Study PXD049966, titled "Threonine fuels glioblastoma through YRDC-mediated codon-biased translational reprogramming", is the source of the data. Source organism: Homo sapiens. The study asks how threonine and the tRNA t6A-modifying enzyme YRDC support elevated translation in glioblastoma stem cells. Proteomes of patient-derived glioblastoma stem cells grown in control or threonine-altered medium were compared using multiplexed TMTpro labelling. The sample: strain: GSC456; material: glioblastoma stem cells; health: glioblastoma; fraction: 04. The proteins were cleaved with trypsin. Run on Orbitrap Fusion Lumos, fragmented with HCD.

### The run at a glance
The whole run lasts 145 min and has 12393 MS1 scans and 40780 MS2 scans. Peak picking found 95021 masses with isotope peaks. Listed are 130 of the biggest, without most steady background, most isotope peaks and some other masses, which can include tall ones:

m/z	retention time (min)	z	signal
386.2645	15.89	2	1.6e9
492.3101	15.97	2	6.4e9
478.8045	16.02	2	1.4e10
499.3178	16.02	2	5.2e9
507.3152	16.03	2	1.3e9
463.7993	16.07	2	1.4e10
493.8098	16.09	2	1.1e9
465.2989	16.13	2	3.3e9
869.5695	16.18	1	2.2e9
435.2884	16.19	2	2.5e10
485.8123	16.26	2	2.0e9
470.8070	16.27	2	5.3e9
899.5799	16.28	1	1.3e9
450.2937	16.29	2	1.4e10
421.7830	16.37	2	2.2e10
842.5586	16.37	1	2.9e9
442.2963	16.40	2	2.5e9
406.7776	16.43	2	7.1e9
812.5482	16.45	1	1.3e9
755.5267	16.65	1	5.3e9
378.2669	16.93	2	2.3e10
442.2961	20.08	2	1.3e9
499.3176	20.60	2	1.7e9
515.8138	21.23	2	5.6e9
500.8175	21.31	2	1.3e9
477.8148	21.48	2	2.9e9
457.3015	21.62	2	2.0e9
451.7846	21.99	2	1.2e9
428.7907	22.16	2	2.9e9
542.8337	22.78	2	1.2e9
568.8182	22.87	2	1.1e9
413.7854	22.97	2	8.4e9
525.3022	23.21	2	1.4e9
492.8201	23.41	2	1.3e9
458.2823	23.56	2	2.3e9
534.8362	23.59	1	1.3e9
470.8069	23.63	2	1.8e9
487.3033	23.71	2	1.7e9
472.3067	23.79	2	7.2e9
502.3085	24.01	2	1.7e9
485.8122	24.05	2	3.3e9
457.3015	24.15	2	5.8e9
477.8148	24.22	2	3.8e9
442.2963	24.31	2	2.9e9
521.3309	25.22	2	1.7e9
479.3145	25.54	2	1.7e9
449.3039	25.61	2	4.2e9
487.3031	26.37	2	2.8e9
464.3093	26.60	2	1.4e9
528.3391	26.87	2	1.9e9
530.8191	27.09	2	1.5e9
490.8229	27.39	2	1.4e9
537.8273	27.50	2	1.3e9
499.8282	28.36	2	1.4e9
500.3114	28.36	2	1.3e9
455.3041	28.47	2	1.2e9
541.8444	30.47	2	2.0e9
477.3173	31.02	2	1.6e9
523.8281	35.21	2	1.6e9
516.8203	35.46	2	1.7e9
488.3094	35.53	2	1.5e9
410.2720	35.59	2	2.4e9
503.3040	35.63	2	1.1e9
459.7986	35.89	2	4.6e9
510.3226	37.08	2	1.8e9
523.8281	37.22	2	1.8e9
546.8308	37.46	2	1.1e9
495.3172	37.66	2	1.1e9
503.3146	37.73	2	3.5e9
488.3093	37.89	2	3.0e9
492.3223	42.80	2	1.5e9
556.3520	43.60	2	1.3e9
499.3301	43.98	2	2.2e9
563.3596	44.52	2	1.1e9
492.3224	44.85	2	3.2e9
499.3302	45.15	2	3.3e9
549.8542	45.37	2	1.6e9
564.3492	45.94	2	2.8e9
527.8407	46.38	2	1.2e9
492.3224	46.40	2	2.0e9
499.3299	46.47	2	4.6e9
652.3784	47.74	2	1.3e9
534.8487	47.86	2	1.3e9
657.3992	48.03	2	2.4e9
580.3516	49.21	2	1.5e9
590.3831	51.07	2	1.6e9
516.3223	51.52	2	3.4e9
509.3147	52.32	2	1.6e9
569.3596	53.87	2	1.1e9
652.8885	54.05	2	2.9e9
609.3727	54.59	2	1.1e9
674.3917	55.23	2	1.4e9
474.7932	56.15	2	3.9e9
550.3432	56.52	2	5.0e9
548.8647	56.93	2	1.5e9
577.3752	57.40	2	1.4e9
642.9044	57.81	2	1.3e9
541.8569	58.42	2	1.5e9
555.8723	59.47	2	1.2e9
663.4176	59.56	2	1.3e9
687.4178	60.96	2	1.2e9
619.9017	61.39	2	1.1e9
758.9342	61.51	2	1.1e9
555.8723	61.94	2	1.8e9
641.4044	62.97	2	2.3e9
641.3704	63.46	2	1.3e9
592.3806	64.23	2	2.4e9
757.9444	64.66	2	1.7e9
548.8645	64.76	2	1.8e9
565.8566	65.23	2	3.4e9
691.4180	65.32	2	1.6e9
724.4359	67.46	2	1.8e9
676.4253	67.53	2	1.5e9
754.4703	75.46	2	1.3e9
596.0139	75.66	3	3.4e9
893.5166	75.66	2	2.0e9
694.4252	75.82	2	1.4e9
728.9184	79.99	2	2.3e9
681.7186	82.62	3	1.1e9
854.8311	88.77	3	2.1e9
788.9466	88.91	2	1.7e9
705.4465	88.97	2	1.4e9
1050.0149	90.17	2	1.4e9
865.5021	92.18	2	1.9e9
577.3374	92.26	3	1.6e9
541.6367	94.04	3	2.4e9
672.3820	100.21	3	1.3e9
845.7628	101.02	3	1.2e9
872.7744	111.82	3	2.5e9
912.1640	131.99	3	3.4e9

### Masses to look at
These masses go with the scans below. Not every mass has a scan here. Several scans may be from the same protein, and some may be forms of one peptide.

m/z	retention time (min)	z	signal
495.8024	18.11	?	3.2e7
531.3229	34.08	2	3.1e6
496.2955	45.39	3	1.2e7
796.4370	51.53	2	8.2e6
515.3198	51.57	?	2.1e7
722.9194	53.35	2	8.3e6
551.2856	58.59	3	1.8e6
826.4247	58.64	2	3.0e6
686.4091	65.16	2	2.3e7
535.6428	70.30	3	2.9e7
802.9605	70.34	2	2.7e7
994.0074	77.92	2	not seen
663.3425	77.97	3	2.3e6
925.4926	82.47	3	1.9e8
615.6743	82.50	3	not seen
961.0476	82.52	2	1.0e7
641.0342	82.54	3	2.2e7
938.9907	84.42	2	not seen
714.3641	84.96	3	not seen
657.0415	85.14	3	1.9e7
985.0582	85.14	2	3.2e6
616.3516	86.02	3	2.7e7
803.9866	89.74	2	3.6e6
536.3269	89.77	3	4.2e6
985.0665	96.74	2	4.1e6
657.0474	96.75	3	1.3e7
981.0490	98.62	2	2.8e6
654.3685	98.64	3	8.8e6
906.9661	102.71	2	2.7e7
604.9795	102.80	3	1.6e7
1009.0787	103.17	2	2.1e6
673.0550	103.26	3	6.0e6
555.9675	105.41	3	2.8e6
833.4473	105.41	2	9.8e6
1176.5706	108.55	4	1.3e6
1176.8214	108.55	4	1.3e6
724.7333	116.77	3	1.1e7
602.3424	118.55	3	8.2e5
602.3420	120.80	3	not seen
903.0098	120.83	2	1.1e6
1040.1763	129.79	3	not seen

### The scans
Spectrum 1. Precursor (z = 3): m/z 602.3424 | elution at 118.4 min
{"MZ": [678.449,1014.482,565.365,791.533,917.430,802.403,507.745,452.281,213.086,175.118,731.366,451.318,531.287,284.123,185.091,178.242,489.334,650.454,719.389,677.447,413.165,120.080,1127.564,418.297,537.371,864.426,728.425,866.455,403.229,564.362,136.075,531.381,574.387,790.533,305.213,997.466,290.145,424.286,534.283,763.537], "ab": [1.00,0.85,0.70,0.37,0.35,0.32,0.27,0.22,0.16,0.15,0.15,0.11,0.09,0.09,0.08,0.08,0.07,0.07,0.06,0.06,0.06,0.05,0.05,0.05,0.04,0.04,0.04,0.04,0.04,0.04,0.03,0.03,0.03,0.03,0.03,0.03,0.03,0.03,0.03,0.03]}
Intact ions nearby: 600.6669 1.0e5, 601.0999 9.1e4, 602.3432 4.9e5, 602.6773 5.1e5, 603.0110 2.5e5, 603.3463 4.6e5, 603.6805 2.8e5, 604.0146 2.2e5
Fragment ions: {"y1": 175.12, "y2": 290.15, "y3": 403.23, "y4": 531.29, "y6": 731.37, "y7": 802.40, "y8": 917.43, "y9": 1014.48, "y9++": 507.75, "y10": 1127.56, "b1": 452.28, "b2": 565.37, "b3": 678.45, "b4": 791.53, "a1": 424.29, "a2": 537.37, "a3": 650.45, "a4": 763.54, "internal PD-CO": 185.09, "internal PD": 213.09, "internal PDA": 284.12, "internal PDAE": 413.17, "Imm-F": 120.08, "tag ion": 305.21}
Best candidate: (tmtpro)-FLLLPDAEAQLDR
Confidence: 99%
Close rivals: -

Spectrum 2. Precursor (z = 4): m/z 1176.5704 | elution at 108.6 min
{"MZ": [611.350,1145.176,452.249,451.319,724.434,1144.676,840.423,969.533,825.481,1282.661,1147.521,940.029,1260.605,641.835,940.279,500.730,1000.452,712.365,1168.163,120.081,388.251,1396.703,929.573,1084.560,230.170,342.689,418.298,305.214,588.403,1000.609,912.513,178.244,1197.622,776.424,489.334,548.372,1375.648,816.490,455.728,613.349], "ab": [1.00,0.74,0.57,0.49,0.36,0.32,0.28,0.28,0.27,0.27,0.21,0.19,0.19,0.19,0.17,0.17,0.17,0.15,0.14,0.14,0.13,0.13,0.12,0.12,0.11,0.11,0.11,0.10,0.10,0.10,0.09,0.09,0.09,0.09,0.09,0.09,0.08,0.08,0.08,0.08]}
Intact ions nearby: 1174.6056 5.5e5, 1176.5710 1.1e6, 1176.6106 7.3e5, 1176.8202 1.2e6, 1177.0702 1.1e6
Fragment ions: {"y1": 451.32, "y2": 611.35, "y3": 724.43, "y4": 825.48, "y5": 912.51, "y6": 969.53, "y7": 1084.56, "y9": 1282.66, "y9++": 641.84, "y10": 1396.70, "b1": 452.25, "b3": 712.37, "b4": 840.42, "b5": 1000.45, "b6": 1147.52, "b7": 1260.61, "b4-CH4SO": 776.42, "Imm-F": 120.08, "tag ion": 305.21}
Best candidate: (tmtpro)-M(ox)PYQC(cam)FINGQFTDADDGK(tmtpro)TYDTINPTDGSTIC(cam)K(tmtpro) selected as M+1
Confidence: 80%
Close rivals: (tmtpro)-M(ox)PYQC(cam)FIN(deam)GQFTDADDGK(tmtpro)TYDTINPTDGSTIC(cam)K(tmtpro) - 5%
The 1 Da shift has two readings: isotope or deamidation.

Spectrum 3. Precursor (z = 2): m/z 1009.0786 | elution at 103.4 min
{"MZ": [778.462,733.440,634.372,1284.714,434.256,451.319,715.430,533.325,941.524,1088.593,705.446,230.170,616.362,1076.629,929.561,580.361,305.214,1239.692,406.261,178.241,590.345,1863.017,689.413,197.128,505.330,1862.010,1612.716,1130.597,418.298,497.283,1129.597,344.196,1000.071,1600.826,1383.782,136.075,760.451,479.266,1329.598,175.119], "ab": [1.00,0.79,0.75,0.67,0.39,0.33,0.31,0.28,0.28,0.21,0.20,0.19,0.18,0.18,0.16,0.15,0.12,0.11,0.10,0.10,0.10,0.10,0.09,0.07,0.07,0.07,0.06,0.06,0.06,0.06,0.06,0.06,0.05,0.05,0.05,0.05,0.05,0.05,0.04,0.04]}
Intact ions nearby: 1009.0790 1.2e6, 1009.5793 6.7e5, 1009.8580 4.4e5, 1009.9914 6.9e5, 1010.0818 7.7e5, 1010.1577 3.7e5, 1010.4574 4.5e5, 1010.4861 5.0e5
Fragment ions: {"y1": 451.32, "y2": 580.36, "y4": 778.46, "y5": 941.52, "y6": 1088.59, "y8": 1284.71, "y9": 1383.78, "b1": 434.26, "b2": 533.33, "b3": 634.37, "b4": 733.44, "b6": 929.56, "b7": 1076.63, "b8": 1239.69, "y4-H2O": 760.45, "b3-H2O": 616.36, "b4-H2O": 715.43, "a1": 406.26, "a2": 505.33, "a4": 705.45, "p-H2O++": 1000.07, "internal VP": 197.13, "internal PVF": 344.20, "Imm-Y": 136.08, "tag ion": 305.21}
Best candidate: (tmtpro)-EVTVPVFYPTEK(tmtpro)
Confidence: 99%
Close rivals: -

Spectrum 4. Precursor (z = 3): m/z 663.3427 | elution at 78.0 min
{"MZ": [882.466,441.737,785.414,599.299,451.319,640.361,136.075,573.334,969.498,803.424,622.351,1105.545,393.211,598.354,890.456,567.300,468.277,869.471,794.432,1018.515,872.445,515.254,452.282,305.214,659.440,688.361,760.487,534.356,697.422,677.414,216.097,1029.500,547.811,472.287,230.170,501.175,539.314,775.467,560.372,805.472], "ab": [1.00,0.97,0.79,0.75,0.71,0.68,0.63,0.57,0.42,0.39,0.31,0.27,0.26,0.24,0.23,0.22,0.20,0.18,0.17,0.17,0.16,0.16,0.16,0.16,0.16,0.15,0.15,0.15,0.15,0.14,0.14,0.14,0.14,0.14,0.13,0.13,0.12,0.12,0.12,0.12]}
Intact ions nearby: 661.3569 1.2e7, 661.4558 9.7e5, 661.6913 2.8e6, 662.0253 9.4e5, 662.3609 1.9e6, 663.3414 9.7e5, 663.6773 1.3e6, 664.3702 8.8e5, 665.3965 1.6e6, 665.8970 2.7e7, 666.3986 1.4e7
Fragment ions: {"y4": 472.29, "y5": 573.33, "y6": 688.36, "y7": 785.41, "y7++": 393.21, "y8": 882.47, "y8++": 441.74, "y9": 969.50, "b1": 452.28, "b2": 539.31, "b3": 640.36, "b4": 803.42, "b5": 890.46, "b6": 1018.52, "b7": 1105.55, "b3-H2O": 622.35, "b5-H2O": 872.45, "internal SQ": 216.10, "Imm-Y": 136.08, "tag ion": 305.21}
Best candidate: (tmtpro)-FSTYSQSPPDTPSLR selected as M+1
Confidence: 99%
Close rivals: -

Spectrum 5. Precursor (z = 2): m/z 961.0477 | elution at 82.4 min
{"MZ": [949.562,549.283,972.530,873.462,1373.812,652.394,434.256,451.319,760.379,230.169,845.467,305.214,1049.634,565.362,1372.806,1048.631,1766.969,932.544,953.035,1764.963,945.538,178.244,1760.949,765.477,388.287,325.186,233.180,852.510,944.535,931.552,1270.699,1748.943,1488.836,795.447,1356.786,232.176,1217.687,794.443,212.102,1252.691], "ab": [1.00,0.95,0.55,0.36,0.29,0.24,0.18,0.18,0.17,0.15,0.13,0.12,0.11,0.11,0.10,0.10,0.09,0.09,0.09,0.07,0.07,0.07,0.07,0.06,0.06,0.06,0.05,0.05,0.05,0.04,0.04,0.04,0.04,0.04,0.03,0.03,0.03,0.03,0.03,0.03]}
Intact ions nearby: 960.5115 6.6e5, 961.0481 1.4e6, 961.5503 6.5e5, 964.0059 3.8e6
Fragment ions: {"y1": 451.32, "y2": 565.36, "y3": 652.39, "y4": 765.48, "y5": 852.51, "y6": 949.56, "y7": 1048.63, "y10": 1372.81, "b1": 434.26, "b2": 549.28, "b4": 760.38, "b5": 873.46, "b6": 972.53, "y6-H2O": 931.55, "a5": 845.47, "a6": 944.54, "internal PN": 212.10, "internal PNL": 325.19, "tag ion": 305.21, "y7 isotope": 1049.63}
Best candidate: (tmtpro)-EDPNLVPSISNK(tmtpro)
Confidence: 99%
Close rivals: -

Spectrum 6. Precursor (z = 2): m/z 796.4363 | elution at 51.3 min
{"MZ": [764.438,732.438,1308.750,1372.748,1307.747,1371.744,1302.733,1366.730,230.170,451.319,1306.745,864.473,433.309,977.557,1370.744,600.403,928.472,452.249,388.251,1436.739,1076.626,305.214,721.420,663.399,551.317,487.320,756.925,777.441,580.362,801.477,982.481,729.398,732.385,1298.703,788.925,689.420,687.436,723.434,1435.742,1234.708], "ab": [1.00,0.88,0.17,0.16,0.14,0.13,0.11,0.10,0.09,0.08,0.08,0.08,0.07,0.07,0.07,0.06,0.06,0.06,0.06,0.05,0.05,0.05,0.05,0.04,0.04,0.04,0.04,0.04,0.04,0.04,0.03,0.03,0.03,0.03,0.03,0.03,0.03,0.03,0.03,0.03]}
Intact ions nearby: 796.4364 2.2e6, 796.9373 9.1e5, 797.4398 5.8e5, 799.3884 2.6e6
Fragment ions: {"y1": 451.32, "y2": 580.36, "y5": 928.47, "b1": 452.25, "b2": 551.32, "y1-H2O": 433.31, "y3-CH4SO": 663.40, "y4-CH4SO": 777.44, "y5-CH4SO": 864.47, "y6-CH4SO": 977.56, "y7-CH4SO": 1076.63, "b2-CH4SO": 487.32, "b3-CH4SO": 600.40, "b4-CH4SO": 687.44, "b5-CH4SO": 801.48, "p-CH4SO++": 764.44, "tag ion": 305.21}
Best candidate: (tmtpro)-M(ox)VLSNM(ox)EK(tmtpro)
Confidence: 90%
Close rivals: -

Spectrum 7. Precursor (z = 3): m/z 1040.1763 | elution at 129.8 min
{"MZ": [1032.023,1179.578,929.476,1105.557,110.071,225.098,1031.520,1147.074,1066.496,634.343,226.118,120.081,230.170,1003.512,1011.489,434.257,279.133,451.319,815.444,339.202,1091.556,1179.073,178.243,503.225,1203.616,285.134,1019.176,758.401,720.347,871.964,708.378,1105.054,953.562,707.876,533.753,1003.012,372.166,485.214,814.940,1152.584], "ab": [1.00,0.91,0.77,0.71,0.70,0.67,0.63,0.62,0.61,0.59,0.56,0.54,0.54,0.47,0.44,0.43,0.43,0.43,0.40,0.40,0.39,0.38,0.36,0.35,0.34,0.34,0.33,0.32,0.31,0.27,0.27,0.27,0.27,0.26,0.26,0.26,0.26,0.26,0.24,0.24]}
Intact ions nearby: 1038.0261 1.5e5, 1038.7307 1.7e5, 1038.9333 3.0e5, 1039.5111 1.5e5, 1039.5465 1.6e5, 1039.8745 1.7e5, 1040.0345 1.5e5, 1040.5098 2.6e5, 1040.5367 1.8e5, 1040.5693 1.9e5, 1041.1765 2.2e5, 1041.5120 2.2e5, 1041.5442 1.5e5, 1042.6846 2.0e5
Fragment ions: {"y2": 279.13, "y4": 503.23, "b1": 434.26, "b4": 720.35, "b6++": 634.34, "b7++": 707.88, "b8++": 758.40, "b9++": 814.94, "b10++": 871.96, "b11++": 929.48, "b12++": 1003.01, "b13++": 1031.52, "b14++": 1105.05, "y4-H2O": 485.21, "internal FHS": 372.17, "Imm-H": 110.07, "Imm-F": 120.08, "b7++ isotope": 708.38, "b9++ isotope": 815.44, "b12++ isotope": 1003.51, "b13++ isotope": 1032.02}
Best candidate: (tmtpro)-EGNDK(tmtpro)DFTLNDFGFM(ox)IFHSPY
Confidence: 99%
Close rivals: -

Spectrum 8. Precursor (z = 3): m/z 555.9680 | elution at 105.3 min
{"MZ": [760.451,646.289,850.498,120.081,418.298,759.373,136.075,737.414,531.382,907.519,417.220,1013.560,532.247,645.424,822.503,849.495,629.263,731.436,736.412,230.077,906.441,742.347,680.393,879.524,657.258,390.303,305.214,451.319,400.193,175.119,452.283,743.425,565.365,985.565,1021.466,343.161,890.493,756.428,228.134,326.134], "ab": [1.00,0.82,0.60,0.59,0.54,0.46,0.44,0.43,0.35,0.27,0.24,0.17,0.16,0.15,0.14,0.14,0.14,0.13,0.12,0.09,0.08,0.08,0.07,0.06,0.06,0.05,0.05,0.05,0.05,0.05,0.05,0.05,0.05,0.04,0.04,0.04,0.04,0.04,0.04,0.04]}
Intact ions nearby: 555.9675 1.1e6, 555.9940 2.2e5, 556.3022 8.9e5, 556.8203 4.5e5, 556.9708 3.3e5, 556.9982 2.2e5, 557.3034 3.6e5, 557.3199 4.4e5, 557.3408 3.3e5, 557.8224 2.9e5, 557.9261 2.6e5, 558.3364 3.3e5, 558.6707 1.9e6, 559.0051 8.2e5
Fragment ions: {"y1": 175.12, "y3": 417.22, "y4": 532.25, "y5": 646.29, "y6": 759.37, "y7": 906.44, "y8": 1021.47, "b1": 418.30, "b2": 531.38, "b3": 645.42, "b4": 760.45, "b5": 907.52, "y3-NH3": 400.19, "y5-NH3": 629.26, "y6-NH3": 742.35, "b4-NH3": 743.43, "b5-NH3": 890.49, "a1": 390.30, "a5": 879.52, "internal LN": 228.13, "internal ND": 230.08, "internal LND": 343.16, "Imm-F": 120.08, "tag ion": 305.21}
Best candidate: (tmtpro)-LLNDFLNDQNR
Confidence: 99%
Close rivals: -

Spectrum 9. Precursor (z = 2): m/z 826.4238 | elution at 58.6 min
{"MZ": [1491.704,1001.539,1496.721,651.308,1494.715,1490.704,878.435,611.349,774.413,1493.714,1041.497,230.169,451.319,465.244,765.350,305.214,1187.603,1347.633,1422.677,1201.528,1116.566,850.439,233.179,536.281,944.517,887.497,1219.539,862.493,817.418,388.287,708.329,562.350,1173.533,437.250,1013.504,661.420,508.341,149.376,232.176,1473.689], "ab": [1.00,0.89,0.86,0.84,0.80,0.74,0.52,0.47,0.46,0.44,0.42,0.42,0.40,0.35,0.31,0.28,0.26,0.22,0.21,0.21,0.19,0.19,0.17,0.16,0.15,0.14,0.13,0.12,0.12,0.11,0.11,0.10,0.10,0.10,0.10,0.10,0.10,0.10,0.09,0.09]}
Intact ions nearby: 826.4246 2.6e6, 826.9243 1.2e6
Fragment ions: {"y1": 451.32, "y2": 611.35, "y3": 774.41, "y4": 887.50, "y5": 944.52, "y6": 1001.54, "y7": 1116.57, "y8": 1187.60, "b1": 465.24, "b2": 536.28, "b3": 651.31, "b4": 708.33, "b5": 765.35, "b6": 878.44, "b7": 1041.50, "b8": 1201.53, "a1": 437.25, "a6": 850.44, "a7": 1013.50, "a8": 1173.53, "p-H2O++": 817.42, "tag ion": 305.21}
Best candidate: (tmtpro)-C(cam)ADGGLYC(cam)K(tmtpro)
Confidence: 99%
Close rivals: -

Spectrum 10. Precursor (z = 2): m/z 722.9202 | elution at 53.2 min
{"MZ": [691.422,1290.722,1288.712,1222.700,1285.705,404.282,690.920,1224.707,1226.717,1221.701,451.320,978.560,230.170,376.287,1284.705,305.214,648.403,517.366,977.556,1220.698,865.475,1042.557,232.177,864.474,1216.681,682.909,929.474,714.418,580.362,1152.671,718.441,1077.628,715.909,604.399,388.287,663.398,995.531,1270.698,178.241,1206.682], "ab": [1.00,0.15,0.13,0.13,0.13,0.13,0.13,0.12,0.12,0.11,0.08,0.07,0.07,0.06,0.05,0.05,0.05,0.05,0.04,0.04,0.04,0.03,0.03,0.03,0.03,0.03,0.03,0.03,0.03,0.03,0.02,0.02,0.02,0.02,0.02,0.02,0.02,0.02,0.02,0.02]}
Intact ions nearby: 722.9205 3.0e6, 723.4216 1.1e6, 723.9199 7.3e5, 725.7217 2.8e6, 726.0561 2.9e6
Compared with scan 6, the neutral mass is about 147.03 Da lighter. Shared peaks include that scan's y1 and y2. Moved by the same mass: scan 6's b2 to 404.28 (b1 here).
Fragment ions: {"y1": 451.32, "y2": 580.36, "b1": 404.28, "b2": 517.37, "b3": 604.40, "b4": 718.44, "b5": 865.48, "y3-CH4SO": 663.40, "y5-CH4SO": 864.47, "y6-CH4SO": 977.56, "a1": 376.29, "p-CH4SO++": 690.92, "tag ion": 305.21}
Best candidate: (tmtpro)-VLSNM(ox)EK(tmtpro)
Confidence: 90%
Close rivals: -

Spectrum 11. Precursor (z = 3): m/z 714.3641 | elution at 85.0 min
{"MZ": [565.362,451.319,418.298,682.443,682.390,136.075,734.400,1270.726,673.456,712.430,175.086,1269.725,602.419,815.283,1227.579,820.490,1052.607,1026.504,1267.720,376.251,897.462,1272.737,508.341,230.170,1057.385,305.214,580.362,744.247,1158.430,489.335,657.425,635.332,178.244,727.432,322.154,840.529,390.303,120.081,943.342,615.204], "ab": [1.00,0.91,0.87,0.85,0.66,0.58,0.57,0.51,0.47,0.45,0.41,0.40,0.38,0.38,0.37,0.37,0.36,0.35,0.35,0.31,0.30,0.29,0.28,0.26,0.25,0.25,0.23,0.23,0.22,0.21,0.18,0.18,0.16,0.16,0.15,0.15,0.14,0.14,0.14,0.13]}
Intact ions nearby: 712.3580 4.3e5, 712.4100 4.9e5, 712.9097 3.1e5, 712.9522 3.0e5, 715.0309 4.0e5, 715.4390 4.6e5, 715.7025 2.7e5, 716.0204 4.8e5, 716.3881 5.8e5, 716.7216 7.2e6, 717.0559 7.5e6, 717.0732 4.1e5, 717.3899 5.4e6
Fragment ions: no ion series assigned
Best candidate: no peptide assigned

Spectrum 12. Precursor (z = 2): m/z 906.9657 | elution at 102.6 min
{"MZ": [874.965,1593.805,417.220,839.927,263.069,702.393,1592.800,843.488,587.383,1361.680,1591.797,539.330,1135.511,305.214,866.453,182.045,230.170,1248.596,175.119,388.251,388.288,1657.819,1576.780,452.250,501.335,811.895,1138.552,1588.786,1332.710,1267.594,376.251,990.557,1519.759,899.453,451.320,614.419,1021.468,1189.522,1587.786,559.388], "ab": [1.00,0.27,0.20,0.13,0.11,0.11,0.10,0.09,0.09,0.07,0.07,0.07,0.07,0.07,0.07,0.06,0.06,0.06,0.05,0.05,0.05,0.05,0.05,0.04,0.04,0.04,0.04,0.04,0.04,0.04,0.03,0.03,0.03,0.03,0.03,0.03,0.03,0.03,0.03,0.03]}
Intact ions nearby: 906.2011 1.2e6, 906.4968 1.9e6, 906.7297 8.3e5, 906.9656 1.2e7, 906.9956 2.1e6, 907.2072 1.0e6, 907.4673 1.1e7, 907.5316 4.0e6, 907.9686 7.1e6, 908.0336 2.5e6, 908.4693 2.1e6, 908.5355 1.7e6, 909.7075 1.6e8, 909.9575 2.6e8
Relative to scan 8, the neutral mass is about 147.03 Da heavier. Shared peaks include that scan's y1, y3 and y8.
Fragment ions: {"y1": 175.12, "y3": 417.22, "y8": 1021.47, "y9": 1135.51, "y10": 1248.60, "y11": 1361.68, "b1": 452.25, "b2-CH4SO": 501.34, "b3-CH4SO": 614.42, "b5-CH4SO": 843.49, "b6-CH4SO": 990.56, "b9-CH4SO": 1332.71, "p-CH4SO++": 874.97, "tag ion": 305.21}
Best candidate: (tmtpro)-M(ox)LLNDFLNDQNR
Confidence: 99%
Close rivals: -

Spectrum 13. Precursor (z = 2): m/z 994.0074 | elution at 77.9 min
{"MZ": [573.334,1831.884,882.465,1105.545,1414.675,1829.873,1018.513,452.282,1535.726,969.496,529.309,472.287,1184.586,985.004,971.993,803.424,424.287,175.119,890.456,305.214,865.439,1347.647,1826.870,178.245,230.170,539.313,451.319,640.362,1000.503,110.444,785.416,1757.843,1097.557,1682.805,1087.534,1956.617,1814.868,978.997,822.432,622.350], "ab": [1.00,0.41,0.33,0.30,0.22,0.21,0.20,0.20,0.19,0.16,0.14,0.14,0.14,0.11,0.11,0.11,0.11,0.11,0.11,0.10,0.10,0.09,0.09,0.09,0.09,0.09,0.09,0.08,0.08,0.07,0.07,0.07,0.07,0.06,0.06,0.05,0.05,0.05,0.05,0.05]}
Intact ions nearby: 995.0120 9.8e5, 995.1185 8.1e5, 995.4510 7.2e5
Fragment ions: {"y1": 175.12, "y4": 472.29, "y5": 573.33, "y7": 785.42, "y8": 882.47, "y9": 969.50, "y10": 1097.56, "y11": 1184.59, "y12": 1347.65, "y14": 1535.73, "b1": 452.28, "b2": 539.31, "b3": 640.36, "b4": 803.42, "b5": 890.46, "b6": 1018.51, "b7": 1105.55, "b10": 1414.68, "y8-NH3": 865.44, "b3-H2O": 622.35, "b6-H2O": 1000.50, "b7-H2O": 1087.53, "a1": 424.29, "p-H2O++": 985.00, "tag ion": 305.21}
Best candidate: (tmtpro)-FSTYSQSPPDTPSLR
Confidence: 99%
Close rivals: -

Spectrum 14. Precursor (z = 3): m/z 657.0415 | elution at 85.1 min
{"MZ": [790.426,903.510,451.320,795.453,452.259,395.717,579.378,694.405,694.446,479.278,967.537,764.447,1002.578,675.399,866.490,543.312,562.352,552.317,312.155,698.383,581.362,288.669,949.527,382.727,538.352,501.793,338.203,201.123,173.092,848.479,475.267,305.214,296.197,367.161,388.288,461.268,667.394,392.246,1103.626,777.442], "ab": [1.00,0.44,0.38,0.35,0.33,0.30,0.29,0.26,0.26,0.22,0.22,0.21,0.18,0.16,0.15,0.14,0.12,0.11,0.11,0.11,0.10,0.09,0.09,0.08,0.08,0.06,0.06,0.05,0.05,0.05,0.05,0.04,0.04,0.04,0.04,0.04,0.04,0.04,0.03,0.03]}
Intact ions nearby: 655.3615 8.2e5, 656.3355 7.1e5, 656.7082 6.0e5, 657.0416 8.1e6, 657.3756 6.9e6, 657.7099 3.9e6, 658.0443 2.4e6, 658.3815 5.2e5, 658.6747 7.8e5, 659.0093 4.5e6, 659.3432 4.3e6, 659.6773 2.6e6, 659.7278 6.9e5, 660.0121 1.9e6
Fragment ions: {"y1": 451.32, "y2": 579.38, "y3": 694.41, "y4": 795.45, "y5": 866.49, "y6": 967.54, "b1": 392.25, "b2": 479.28, "b4": 675.40, "b5": 790.43, "b6": 903.51, "b7": 1002.58, "b8": 1103.63, "y2-NH3": 562.35, "y4-H2O": 777.44, "y5-H2O": 848.48, "y6-H2O": 949.53, "y6-H2O++": 475.27, "b2-H2O": 461.27, "internal TA": 173.09, "internal VT": 201.12, "internal PVD": 312.16, "tag ion": 305.21}
Best candidate: (tmtpro)-SSPVDLVTATDQK(tmtpro)
Confidence: 99%
Close rivals: -

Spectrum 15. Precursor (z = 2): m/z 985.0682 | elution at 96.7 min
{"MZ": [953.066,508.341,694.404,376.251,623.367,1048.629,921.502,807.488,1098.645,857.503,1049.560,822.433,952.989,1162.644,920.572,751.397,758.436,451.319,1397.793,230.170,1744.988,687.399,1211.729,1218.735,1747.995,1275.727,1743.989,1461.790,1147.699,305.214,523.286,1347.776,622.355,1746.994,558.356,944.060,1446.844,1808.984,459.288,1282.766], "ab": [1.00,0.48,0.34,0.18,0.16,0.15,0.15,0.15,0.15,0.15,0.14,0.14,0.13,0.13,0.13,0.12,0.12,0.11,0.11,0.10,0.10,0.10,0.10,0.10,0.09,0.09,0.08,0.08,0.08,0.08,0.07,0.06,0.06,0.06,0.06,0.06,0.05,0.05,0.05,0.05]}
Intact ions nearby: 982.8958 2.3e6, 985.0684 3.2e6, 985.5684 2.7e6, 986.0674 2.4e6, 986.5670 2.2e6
Fragment ions: {"y1": 451.32, "y2": 508.34, "y3": 623.37, "y4": 694.40, "y5": 807.49, "y6": 920.57, "y7": 1048.63, "y8": 1147.70, "y9": 1218.74, "y10": 1347.78, "y11": 1446.84, "b1": 376.25, "b2": 523.29, "b3": 622.36, "b4": 751.40, "b5": 822.43, "b6": 921.50, "b7": 1049.56, "b8": 1162.64, "b9": 1275.73, "b11": 1461.79, "b2-CH4SO": 459.29, "b3-CH4SO": 558.36, "b4-CH4SO": 687.40, "b5-CH4SO": 758.44, "b6-CH4SO": 857.50, "b8-CH4SO": 1098.65, "b9-CH4SO": 1211.73, "b10-CH4SO": 1282.77, "b11-CH4SO": 1397.79, "p-CH4SO++": 953.07, "tag ion": 305.21}
Best candidate: (tmtpro)-AM(ox)VEAVQLIADGK(tmtpro)
Confidence: 99%
Close rivals: -

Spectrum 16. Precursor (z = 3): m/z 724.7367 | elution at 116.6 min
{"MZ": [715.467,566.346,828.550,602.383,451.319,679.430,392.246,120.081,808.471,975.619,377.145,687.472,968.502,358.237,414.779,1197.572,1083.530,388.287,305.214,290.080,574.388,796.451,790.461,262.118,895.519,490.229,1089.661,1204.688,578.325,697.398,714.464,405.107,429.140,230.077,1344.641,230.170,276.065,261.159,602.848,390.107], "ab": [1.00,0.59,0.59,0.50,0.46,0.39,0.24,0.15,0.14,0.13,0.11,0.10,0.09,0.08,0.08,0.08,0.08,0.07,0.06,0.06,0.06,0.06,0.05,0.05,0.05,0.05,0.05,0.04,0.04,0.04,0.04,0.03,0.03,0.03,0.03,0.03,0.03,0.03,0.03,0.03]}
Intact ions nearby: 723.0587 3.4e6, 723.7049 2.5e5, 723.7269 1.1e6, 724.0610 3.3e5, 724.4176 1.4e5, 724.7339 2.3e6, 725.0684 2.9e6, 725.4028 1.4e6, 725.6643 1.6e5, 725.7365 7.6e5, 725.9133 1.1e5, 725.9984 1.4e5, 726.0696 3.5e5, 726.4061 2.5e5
Fragment ions: {"y1": 451.32, "y2": 566.35, "y3": 679.43, "y4": 808.47, "y5": 968.50, "y6": 1083.53, "y7": 1197.57, "y8": 1344.64, "b1": 392.25, "b3": 602.38, "b4": 715.47, "b5": 828.55, "b6": 975.62, "b7": 1089.66, "b8": 1204.69, "y4-H2O": 790.46, "a3": 574.39, "a4": 687.47, "internal ND": 230.08, "internal IF": 261.16, "internal FN": 262.12, "internal DC(cam)": 276.07, "internal C(cam)E": 290.08, "internal FND": 377.15, "internal NDC(cam)": 390.11, "internal DC(cam)E": 405.11, "internal IFND": 490.23, "Imm-F": 120.08, "tag ion": 305.21}
Best candidate: (tmtpro)-SPLIIFNDC(cam)ELDK(tmtpro)
Confidence: 99%
Close rivals: -

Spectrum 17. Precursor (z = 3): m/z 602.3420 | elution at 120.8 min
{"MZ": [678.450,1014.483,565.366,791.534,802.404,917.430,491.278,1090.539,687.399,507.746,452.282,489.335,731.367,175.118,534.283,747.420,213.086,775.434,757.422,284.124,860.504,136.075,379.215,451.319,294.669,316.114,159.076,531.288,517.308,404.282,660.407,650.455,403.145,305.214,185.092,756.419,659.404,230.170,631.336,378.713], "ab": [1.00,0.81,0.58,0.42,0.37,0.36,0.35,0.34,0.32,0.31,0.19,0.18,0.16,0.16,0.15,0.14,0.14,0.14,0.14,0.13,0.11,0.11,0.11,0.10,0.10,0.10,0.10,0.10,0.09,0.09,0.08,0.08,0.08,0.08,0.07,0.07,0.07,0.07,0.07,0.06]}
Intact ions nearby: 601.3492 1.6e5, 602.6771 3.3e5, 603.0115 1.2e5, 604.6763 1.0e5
Same precursor as scan 1, but 2 min later. Recurring here: scan 1's b4, y1, y4, y6, y7, y8, y9 and y9++.
Fragment ions: {"y1": 175.12, "y4": 531.29, "y6": 731.37, "y7": 802.40, "y8": 917.43, "y9": 1014.48, "y9++": 507.75, "b1": 452.28, "b2": 565.37, "b3": 678.45, "b4": 791.53, "a3": 650.46, "internal PD-CO": 185.09, "internal PD": 213.09, "internal PDA": 284.12, "internal DAE": 316.11, "tag ion": 305.21}
Best candidate: (tmtpro)-FLLLPDAEAQLDR
Confidence: 99%
Close rivals: -

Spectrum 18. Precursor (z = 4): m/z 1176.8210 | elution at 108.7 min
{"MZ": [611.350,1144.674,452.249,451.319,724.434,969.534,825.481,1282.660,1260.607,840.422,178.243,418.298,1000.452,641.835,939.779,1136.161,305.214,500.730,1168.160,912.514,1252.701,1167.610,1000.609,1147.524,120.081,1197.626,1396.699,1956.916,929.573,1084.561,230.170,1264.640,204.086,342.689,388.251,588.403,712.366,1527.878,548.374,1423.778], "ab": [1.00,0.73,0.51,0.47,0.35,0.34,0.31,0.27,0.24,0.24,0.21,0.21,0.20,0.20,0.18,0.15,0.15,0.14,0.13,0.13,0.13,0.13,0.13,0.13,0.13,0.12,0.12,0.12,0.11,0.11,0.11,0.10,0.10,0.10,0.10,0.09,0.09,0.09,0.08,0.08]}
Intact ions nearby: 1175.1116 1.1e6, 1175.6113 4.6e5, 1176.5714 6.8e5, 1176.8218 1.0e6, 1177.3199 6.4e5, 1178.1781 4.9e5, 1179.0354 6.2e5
Fragment ions: {"y1": 451.32, "y2": 611.35, "y3": 724.43, "y4": 825.48, "y5": 912.51, "y6": 969.53, "y7": 1084.56, "y9": 1282.66, "y9++": 641.84, "y10": 1396.70, "b1": 452.25, "b3": 712.37, "b4": 840.42, "b5": 1000.45, "b6": 1147.52, "b7": 1260.61, "y9-H2O": 1264.64, "Imm-F": 120.08, "tag ion": 305.21}
Best candidate: (tmtpro)-M(ox)PYQC(cam)FINGQFTDADDGK(tmtpro)TYDTINPTDGSTIC(cam)K(tmtpro) selected as M+2
Confidence: 85%
Close rivals: -

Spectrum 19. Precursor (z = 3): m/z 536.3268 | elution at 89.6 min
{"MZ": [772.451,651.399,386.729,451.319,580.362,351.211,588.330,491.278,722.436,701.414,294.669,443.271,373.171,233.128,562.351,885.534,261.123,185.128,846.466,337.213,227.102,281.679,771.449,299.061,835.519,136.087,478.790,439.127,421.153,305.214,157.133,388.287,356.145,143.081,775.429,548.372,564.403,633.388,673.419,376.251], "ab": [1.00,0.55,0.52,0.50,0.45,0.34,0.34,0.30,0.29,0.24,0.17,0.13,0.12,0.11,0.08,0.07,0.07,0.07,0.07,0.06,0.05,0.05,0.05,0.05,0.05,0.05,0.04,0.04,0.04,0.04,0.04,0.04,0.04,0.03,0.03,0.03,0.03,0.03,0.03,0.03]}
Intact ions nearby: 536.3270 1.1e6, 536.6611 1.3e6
Fragment ions: {"y1": 451.32, "y2": 580.36, "y3": 651.40, "y4": 722.44, "y5": 835.52, "b1": 376.25, "b2": 491.28, "b3": 588.33, "b4": 701.41, "b5": 772.45, "b6": 885.53, "y2-H2O": 562.35, "y2-H2O++": 281.68, "y3-H2O": 633.39, "a4": 673.42, "internal AA": 143.08, "internal LA-CO": 157.13, "internal LA": 185.13, "tag ion": 305.21}
Best candidate: (tmtpro)-ADPLALAAEK(tmtpro)
Confidence: 99%
Close rivals: -

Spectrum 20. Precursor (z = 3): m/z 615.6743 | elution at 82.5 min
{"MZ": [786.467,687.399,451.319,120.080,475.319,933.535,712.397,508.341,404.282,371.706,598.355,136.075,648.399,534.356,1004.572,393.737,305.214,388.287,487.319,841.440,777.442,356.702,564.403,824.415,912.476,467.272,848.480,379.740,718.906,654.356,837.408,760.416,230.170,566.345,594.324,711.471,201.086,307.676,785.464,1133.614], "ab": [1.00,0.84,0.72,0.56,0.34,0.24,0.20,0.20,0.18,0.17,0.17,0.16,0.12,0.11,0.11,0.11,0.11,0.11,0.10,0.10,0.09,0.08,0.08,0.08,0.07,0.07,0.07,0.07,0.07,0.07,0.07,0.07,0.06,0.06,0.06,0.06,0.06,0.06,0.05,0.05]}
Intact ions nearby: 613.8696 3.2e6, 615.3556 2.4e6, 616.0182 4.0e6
Fragment ions: {"y1": 451.32, "y2": 598.36, "y3": 712.40, "y3++": 356.70, "y4": 841.44, "y5": 912.48, "b1": 404.28, "b2": 475.32, "b4": 687.40, "b5": 786.47, "b6": 933.54, "b7": 1004.57, "b8": 1133.61, "y2-CH4SO": 534.36, "y3-CH4SO": 648.40, "y4-CH4SO": 777.44, "y4-NH3": 824.42, "y5-CH4SO": 848.48, "internal AE": 201.09, "Imm-F": 120.08, "tag ion": 305.21}
Best candidate: (tmtpro)-VAPDVFAENM(ox)K(tmtpro)
Confidence: 99%
Close rivals: -

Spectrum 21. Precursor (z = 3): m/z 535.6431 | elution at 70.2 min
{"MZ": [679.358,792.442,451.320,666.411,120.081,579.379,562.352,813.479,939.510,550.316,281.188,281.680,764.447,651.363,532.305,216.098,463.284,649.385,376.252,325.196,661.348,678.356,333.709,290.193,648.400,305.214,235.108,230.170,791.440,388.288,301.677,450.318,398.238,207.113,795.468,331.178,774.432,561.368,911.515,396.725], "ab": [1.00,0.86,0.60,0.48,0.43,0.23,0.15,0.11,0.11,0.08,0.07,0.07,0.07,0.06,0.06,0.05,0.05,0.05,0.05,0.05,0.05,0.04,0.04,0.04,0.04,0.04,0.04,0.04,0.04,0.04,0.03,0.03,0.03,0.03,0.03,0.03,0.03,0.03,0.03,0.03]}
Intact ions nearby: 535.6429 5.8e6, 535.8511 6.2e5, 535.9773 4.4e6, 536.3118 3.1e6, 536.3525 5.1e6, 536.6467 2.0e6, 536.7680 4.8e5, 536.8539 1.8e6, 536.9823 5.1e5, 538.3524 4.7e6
Fragment ions: {"y1": 451.32, "y2": 579.38, "y2++": 290.19, "y3": 666.41, "y3++": 333.71, "y4": 813.48, "b1": 376.25, "b2": 463.28, "b3": 550.32, "b4": 679.36, "b5": 792.44, "b6": 939.51, "y2-H2O": 561.37, "y2-NH3": 562.35, "y2-NH3++": 281.68, "y3-H2O": 648.40, "y3-NH3": 649.39, "y3-NH3++": 325.20, "y4-H2O": 795.47, "y4-H2O++": 398.24, "b3-H2O": 532.31, "b4-H2O": 661.35, "b5-H2O": 774.43, "a4": 651.36, "a5": 764.45, "a6": 911.52, "internal FS-CO": 207.11, "internal SQ": 216.10, "internal FS": 235.11, "Imm-F": 120.08, "tag ion": 305.21}
Best candidate: (tmtpro)-ASSELFSQK(tmtpro)
Confidence: 99%
Close rivals: -

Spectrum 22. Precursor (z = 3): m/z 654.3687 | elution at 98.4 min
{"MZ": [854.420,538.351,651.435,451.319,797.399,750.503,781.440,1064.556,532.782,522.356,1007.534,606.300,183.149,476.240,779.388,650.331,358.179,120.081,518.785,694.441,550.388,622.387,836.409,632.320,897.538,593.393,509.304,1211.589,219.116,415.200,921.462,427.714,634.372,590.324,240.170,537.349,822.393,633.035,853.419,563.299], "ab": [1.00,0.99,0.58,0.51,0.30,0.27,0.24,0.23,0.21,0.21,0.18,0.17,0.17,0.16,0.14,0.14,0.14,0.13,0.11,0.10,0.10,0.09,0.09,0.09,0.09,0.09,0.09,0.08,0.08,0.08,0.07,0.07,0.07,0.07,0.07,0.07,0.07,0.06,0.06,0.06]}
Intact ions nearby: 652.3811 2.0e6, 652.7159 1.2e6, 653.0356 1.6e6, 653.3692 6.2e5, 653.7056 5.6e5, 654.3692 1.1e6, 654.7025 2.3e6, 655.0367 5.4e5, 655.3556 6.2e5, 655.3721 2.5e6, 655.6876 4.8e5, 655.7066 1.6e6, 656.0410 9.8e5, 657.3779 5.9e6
Fragment ions: {"y1": 451.32, "y2": 538.35, "y3": 651.44, "y4": 750.50, "y5": 897.54, "b2": 563.30, "b3": 650.33, "b4": 797.40, "b5": 854.42, "b7": 1064.56, "b8": 1211.59, "b3-H2O": 632.32, "b4-H2O": 779.39, "b5-H2O": 836.41, "p-CH4SO+++": 633.04, "internal PIM(ox)": 358.18, "internal GPIM(ox)": 415.20, "Imm-F": 120.08}
Best candidate: (tmtpro)-EESFGPIM(ox)VISK(tmtpro)
Confidence: 99%
Close rivals: -

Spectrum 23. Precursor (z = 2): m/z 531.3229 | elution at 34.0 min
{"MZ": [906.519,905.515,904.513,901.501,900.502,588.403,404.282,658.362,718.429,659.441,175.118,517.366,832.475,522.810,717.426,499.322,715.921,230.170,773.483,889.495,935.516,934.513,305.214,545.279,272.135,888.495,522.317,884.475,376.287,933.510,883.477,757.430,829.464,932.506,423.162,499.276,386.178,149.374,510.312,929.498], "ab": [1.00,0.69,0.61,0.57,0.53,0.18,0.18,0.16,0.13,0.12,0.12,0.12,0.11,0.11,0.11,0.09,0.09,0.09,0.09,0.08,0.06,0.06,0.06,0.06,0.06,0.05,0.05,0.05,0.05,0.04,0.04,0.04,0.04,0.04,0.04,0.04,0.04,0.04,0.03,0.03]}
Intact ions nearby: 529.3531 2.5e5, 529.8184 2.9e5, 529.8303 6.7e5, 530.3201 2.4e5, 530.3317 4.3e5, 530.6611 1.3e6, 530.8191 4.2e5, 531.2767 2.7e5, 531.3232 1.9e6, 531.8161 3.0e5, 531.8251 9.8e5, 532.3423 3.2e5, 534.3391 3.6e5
Fragment ions: {"y1": 175.12, "y5": 545.28, "y6": 658.36, "b1": 404.28, "b2": 517.37, "b3": 588.40, "b4": 659.44, "b5": 773.48, "y2-NH3": 272.14, "y3-NH3": 386.18, "a1": 376.29, "p-H2O++": 522.32, "p-NH3++": 522.81, "tag ion": 305.21}
Best candidate: (tmtpro)-VIAANNR
Confidence: 99%
Close rivals: -

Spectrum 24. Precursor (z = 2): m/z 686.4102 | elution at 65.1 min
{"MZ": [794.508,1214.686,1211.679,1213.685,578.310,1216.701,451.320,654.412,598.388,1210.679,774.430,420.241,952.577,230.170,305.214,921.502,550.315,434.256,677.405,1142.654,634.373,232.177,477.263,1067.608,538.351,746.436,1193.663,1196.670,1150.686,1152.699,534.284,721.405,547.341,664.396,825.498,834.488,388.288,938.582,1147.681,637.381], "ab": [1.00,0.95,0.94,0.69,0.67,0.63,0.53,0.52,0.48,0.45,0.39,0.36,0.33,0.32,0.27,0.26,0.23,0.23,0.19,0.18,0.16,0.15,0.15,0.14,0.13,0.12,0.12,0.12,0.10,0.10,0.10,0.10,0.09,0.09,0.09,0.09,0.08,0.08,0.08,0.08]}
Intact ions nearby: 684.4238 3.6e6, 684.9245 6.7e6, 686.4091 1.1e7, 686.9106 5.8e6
Fragment ions: {"y1": 451.32, "y2": 598.39, "y4": 794.51, "y6": 952.58, "b1": 420.24, "b2": 477.26, "b3": 578.31, "b5": 774.43, "b6": 921.50, "a3": 550.32, "a5": 746.44, "p-H2O++": 677.41, "tag ion": 305.21}
Best candidate: (tmtpro)-DGTPVFK(tmtpro)
Confidence: 99%
Close rivals: -

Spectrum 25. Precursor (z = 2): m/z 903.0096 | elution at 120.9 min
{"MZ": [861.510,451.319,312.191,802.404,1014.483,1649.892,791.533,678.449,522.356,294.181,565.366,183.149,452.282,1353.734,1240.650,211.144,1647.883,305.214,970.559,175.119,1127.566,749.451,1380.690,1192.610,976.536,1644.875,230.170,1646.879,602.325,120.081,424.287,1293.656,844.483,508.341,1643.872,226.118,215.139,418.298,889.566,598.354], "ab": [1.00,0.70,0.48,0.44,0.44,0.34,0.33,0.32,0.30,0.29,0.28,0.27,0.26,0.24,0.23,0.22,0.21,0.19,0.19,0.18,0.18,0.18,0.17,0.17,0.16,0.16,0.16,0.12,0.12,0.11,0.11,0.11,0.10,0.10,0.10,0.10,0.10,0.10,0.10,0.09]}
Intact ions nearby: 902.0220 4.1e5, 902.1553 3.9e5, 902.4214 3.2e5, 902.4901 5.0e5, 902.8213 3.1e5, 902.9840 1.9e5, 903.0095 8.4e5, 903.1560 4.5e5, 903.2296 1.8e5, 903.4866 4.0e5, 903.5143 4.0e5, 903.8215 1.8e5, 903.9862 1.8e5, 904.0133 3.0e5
Same neutral mass as scan 17, at another charge and at about the same time. Recurring here: scan 17's b1, b2, b3, b4, y1, y7 and y9.
Fragment ions: {"y1": 175.12, "y5": 602.33, "y7": 802.40, "y9": 1014.48, "y10": 1127.57, "y11": 1240.65, "y12": 1353.73, "b1": 452.28, "b2": 565.37, "b3": 678.45, "b4": 791.53, "a1": 424.29, "Imm-F": 120.08, "tag ion": 305.21}
Best candidate: (tmtpro)-FLLLPDAEAQLDR
Confidence: 99%
Close rivals: -

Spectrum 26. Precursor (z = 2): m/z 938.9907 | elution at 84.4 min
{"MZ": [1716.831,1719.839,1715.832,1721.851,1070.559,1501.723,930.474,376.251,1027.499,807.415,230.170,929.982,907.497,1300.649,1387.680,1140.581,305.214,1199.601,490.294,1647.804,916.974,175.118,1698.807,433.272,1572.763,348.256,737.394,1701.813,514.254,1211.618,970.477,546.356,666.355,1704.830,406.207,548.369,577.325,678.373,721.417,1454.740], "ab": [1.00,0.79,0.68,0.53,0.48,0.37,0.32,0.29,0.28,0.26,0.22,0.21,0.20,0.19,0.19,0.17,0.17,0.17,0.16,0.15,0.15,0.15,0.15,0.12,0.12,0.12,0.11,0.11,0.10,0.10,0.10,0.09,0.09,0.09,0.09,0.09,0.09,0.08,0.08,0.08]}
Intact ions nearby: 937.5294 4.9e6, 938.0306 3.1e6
Fragment ions: {"y1": 175.12, "y6": 666.36, "y7": 737.39, "y9": 907.50, "y10": 1070.56, "y11": 1199.60, "y12": 1300.65, "y13": 1387.68, "y14": 1501.72, "b1": 376.25, "b2": 490.29, "b3": 577.33, "b4": 678.37, "b5": 807.42, "b6": 970.48, "b7": 1027.50, "b8": 1140.58, "b9": 1211.62, "b12": 1454.74, "y3-NH3": 406.21, "a1": 348.26, "p-H2O++": 929.98, "p-NH3++": 930.47, "tag ion": 305.21}
Best candidate: (tmtpro)-ANSTEYGLASGVFTR
Confidence: 99%
Close rivals: -

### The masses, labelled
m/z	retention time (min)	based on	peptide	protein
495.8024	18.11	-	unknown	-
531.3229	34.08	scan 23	(tmtpro)-VIAANNR	IMPA1
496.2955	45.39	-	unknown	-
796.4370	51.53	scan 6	(tmtpro)-M(ox)VLSNM(ox)EK(tmtpro)	IMPA1
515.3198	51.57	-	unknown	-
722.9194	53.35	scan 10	(tmtpro)-VLSNM(ox)EK(tmtpro)	IMPA1
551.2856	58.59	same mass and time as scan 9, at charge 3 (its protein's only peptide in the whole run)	(tmtpro)-C(cam)ADGGLYC(cam)K(tmtpro)	GBE1 (rests on one peptide)
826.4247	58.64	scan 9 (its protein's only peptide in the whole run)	(tmtpro)-C(cam)ADGGLYC(cam)K(tmtpro)	GBE1 (rests on one peptide)
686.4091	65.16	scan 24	(tmtpro)-DGTPVFK(tmtpro)	ALDH1L2
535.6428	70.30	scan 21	(tmtpro)-ASSELFSQK(tmtpro)	HMGCS1
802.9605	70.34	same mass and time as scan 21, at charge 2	(tmtpro)-ASSELFSQK(tmtpro)	HMGCS1
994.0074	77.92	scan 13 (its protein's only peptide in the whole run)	(tmtpro)-FSTYSQSPPDTPSLR	RIPOR1 (rests on one peptide)
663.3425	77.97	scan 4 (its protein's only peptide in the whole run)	(tmtpro)-FSTYSQSPPDTPSLR selected as M+1	RIPOR1 (rests on one peptide)
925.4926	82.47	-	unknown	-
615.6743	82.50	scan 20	(tmtpro)-VAPDVFAENM(ox)K(tmtpro)	HMGCS1
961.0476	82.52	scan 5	(tmtpro)-EDPNLVPSISNK(tmtpro)	COX5B
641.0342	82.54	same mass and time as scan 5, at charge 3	(tmtpro)-EDPNLVPSISNK(tmtpro)	COX5B
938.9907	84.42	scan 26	(tmtpro)-ANSTEYGLASGVFTR	ALDH1L2
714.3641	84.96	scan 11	unknown	-
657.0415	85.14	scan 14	(tmtpro)-SSPVDLVTATDQK(tmtpro)	IMPA1
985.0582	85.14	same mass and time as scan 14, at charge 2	(tmtpro)-SSPVDLVTATDQK(tmtpro)	IMPA1
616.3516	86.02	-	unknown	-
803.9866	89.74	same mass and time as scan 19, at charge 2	(tmtpro)-ADPLALAAEK(tmtpro)	ALDH1L2
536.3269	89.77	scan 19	(tmtpro)-ADPLALAAEK(tmtpro)	ALDH1L2
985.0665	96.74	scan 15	(tmtpro)-AM(ox)VEAVQLIADGK(tmtpro)	ALDH1L2
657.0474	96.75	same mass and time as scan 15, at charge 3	(tmtpro)-AM(ox)VEAVQLIADGK(tmtpro)	ALDH1L2
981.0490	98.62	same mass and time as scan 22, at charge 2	(tmtpro)-EESFGPIM(ox)VISK(tmtpro)	ALDH1L2
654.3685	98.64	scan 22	(tmtpro)-EESFGPIM(ox)VISK(tmtpro)	ALDH1L2
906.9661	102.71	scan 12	(tmtpro)-M(ox)LLNDFLNDQNR	HMGCS1
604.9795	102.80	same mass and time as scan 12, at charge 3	(tmtpro)-M(ox)LLNDFLNDQNR	HMGCS1
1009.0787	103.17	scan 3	(tmtpro)-EVTVPVFYPTEK(tmtpro)	MCAM
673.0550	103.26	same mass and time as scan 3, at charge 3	(tmtpro)-EVTVPVFYPTEK(tmtpro)	MCAM
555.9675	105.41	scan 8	(tmtpro)-LLNDFLNDQNR	HMGCS1
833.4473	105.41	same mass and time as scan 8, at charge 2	(tmtpro)-LLNDFLNDQNR	HMGCS1
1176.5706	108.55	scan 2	(tmtpro)-M(ox)PYQC(cam)FINGQFTDADDGK(tmtpro)TYDTINPTDGSTIC(cam)K(tmtpro) selected as M+1 (uncertain)	ALDH1L2
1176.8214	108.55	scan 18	(tmtpro)-M(ox)PYQC(cam)FINGQFTDADDGK(tmtpro)TYDTINPTDGSTIC(cam)K(tmtpro) selected as M+2	ALDH1L2
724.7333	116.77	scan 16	(tmtpro)-SPLIIFNDC(cam)ELDK(tmtpro)	ALDH1L2
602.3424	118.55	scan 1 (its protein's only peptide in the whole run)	(tmtpro)-FLLLPDAEAQLDR	TMEM128 (rests on one peptide)
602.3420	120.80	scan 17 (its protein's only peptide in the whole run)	(tmtpro)-FLLLPDAEAQLDR	TMEM128 (rests on one peptide)
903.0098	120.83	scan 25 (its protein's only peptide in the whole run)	(tmtpro)-FLLLPDAEAQLDR	TMEM128 (rests on one peptide)
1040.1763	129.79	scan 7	(tmtpro)-EGNDK(tmtpro)DFTLNDFGFM(ox)IFHSPY	HMGCS1

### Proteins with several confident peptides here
- Scans 2, 15, 16, 18, 19, 22, 24 and 26: 7 peptides of Mitochondrial 10-formyltetrahydrofolate dehydrogenase (ALDH1L2, Q3SY69). These scans cover residues 61-77, 197-209, 441-473, 699-711, 824-835 and 848-862 of its 923 residues.
- Scans 6, 10, 14 and 23: 4 peptides of Inositol monophosphatase 1 (IMPA1, P29218). These scans cover residues 37-49, 174-181 and 250-256 of its 277 residues.
- Scans 7, 8, 12, 20 and 21: 5 peptides of Hydroxymethylglutaryl-CoA synthase, cytoplasmic (HMGCS1, Q01581). These scans cover residues 247-267, 278-289, 322-330 and 418-428 of its 520 residues.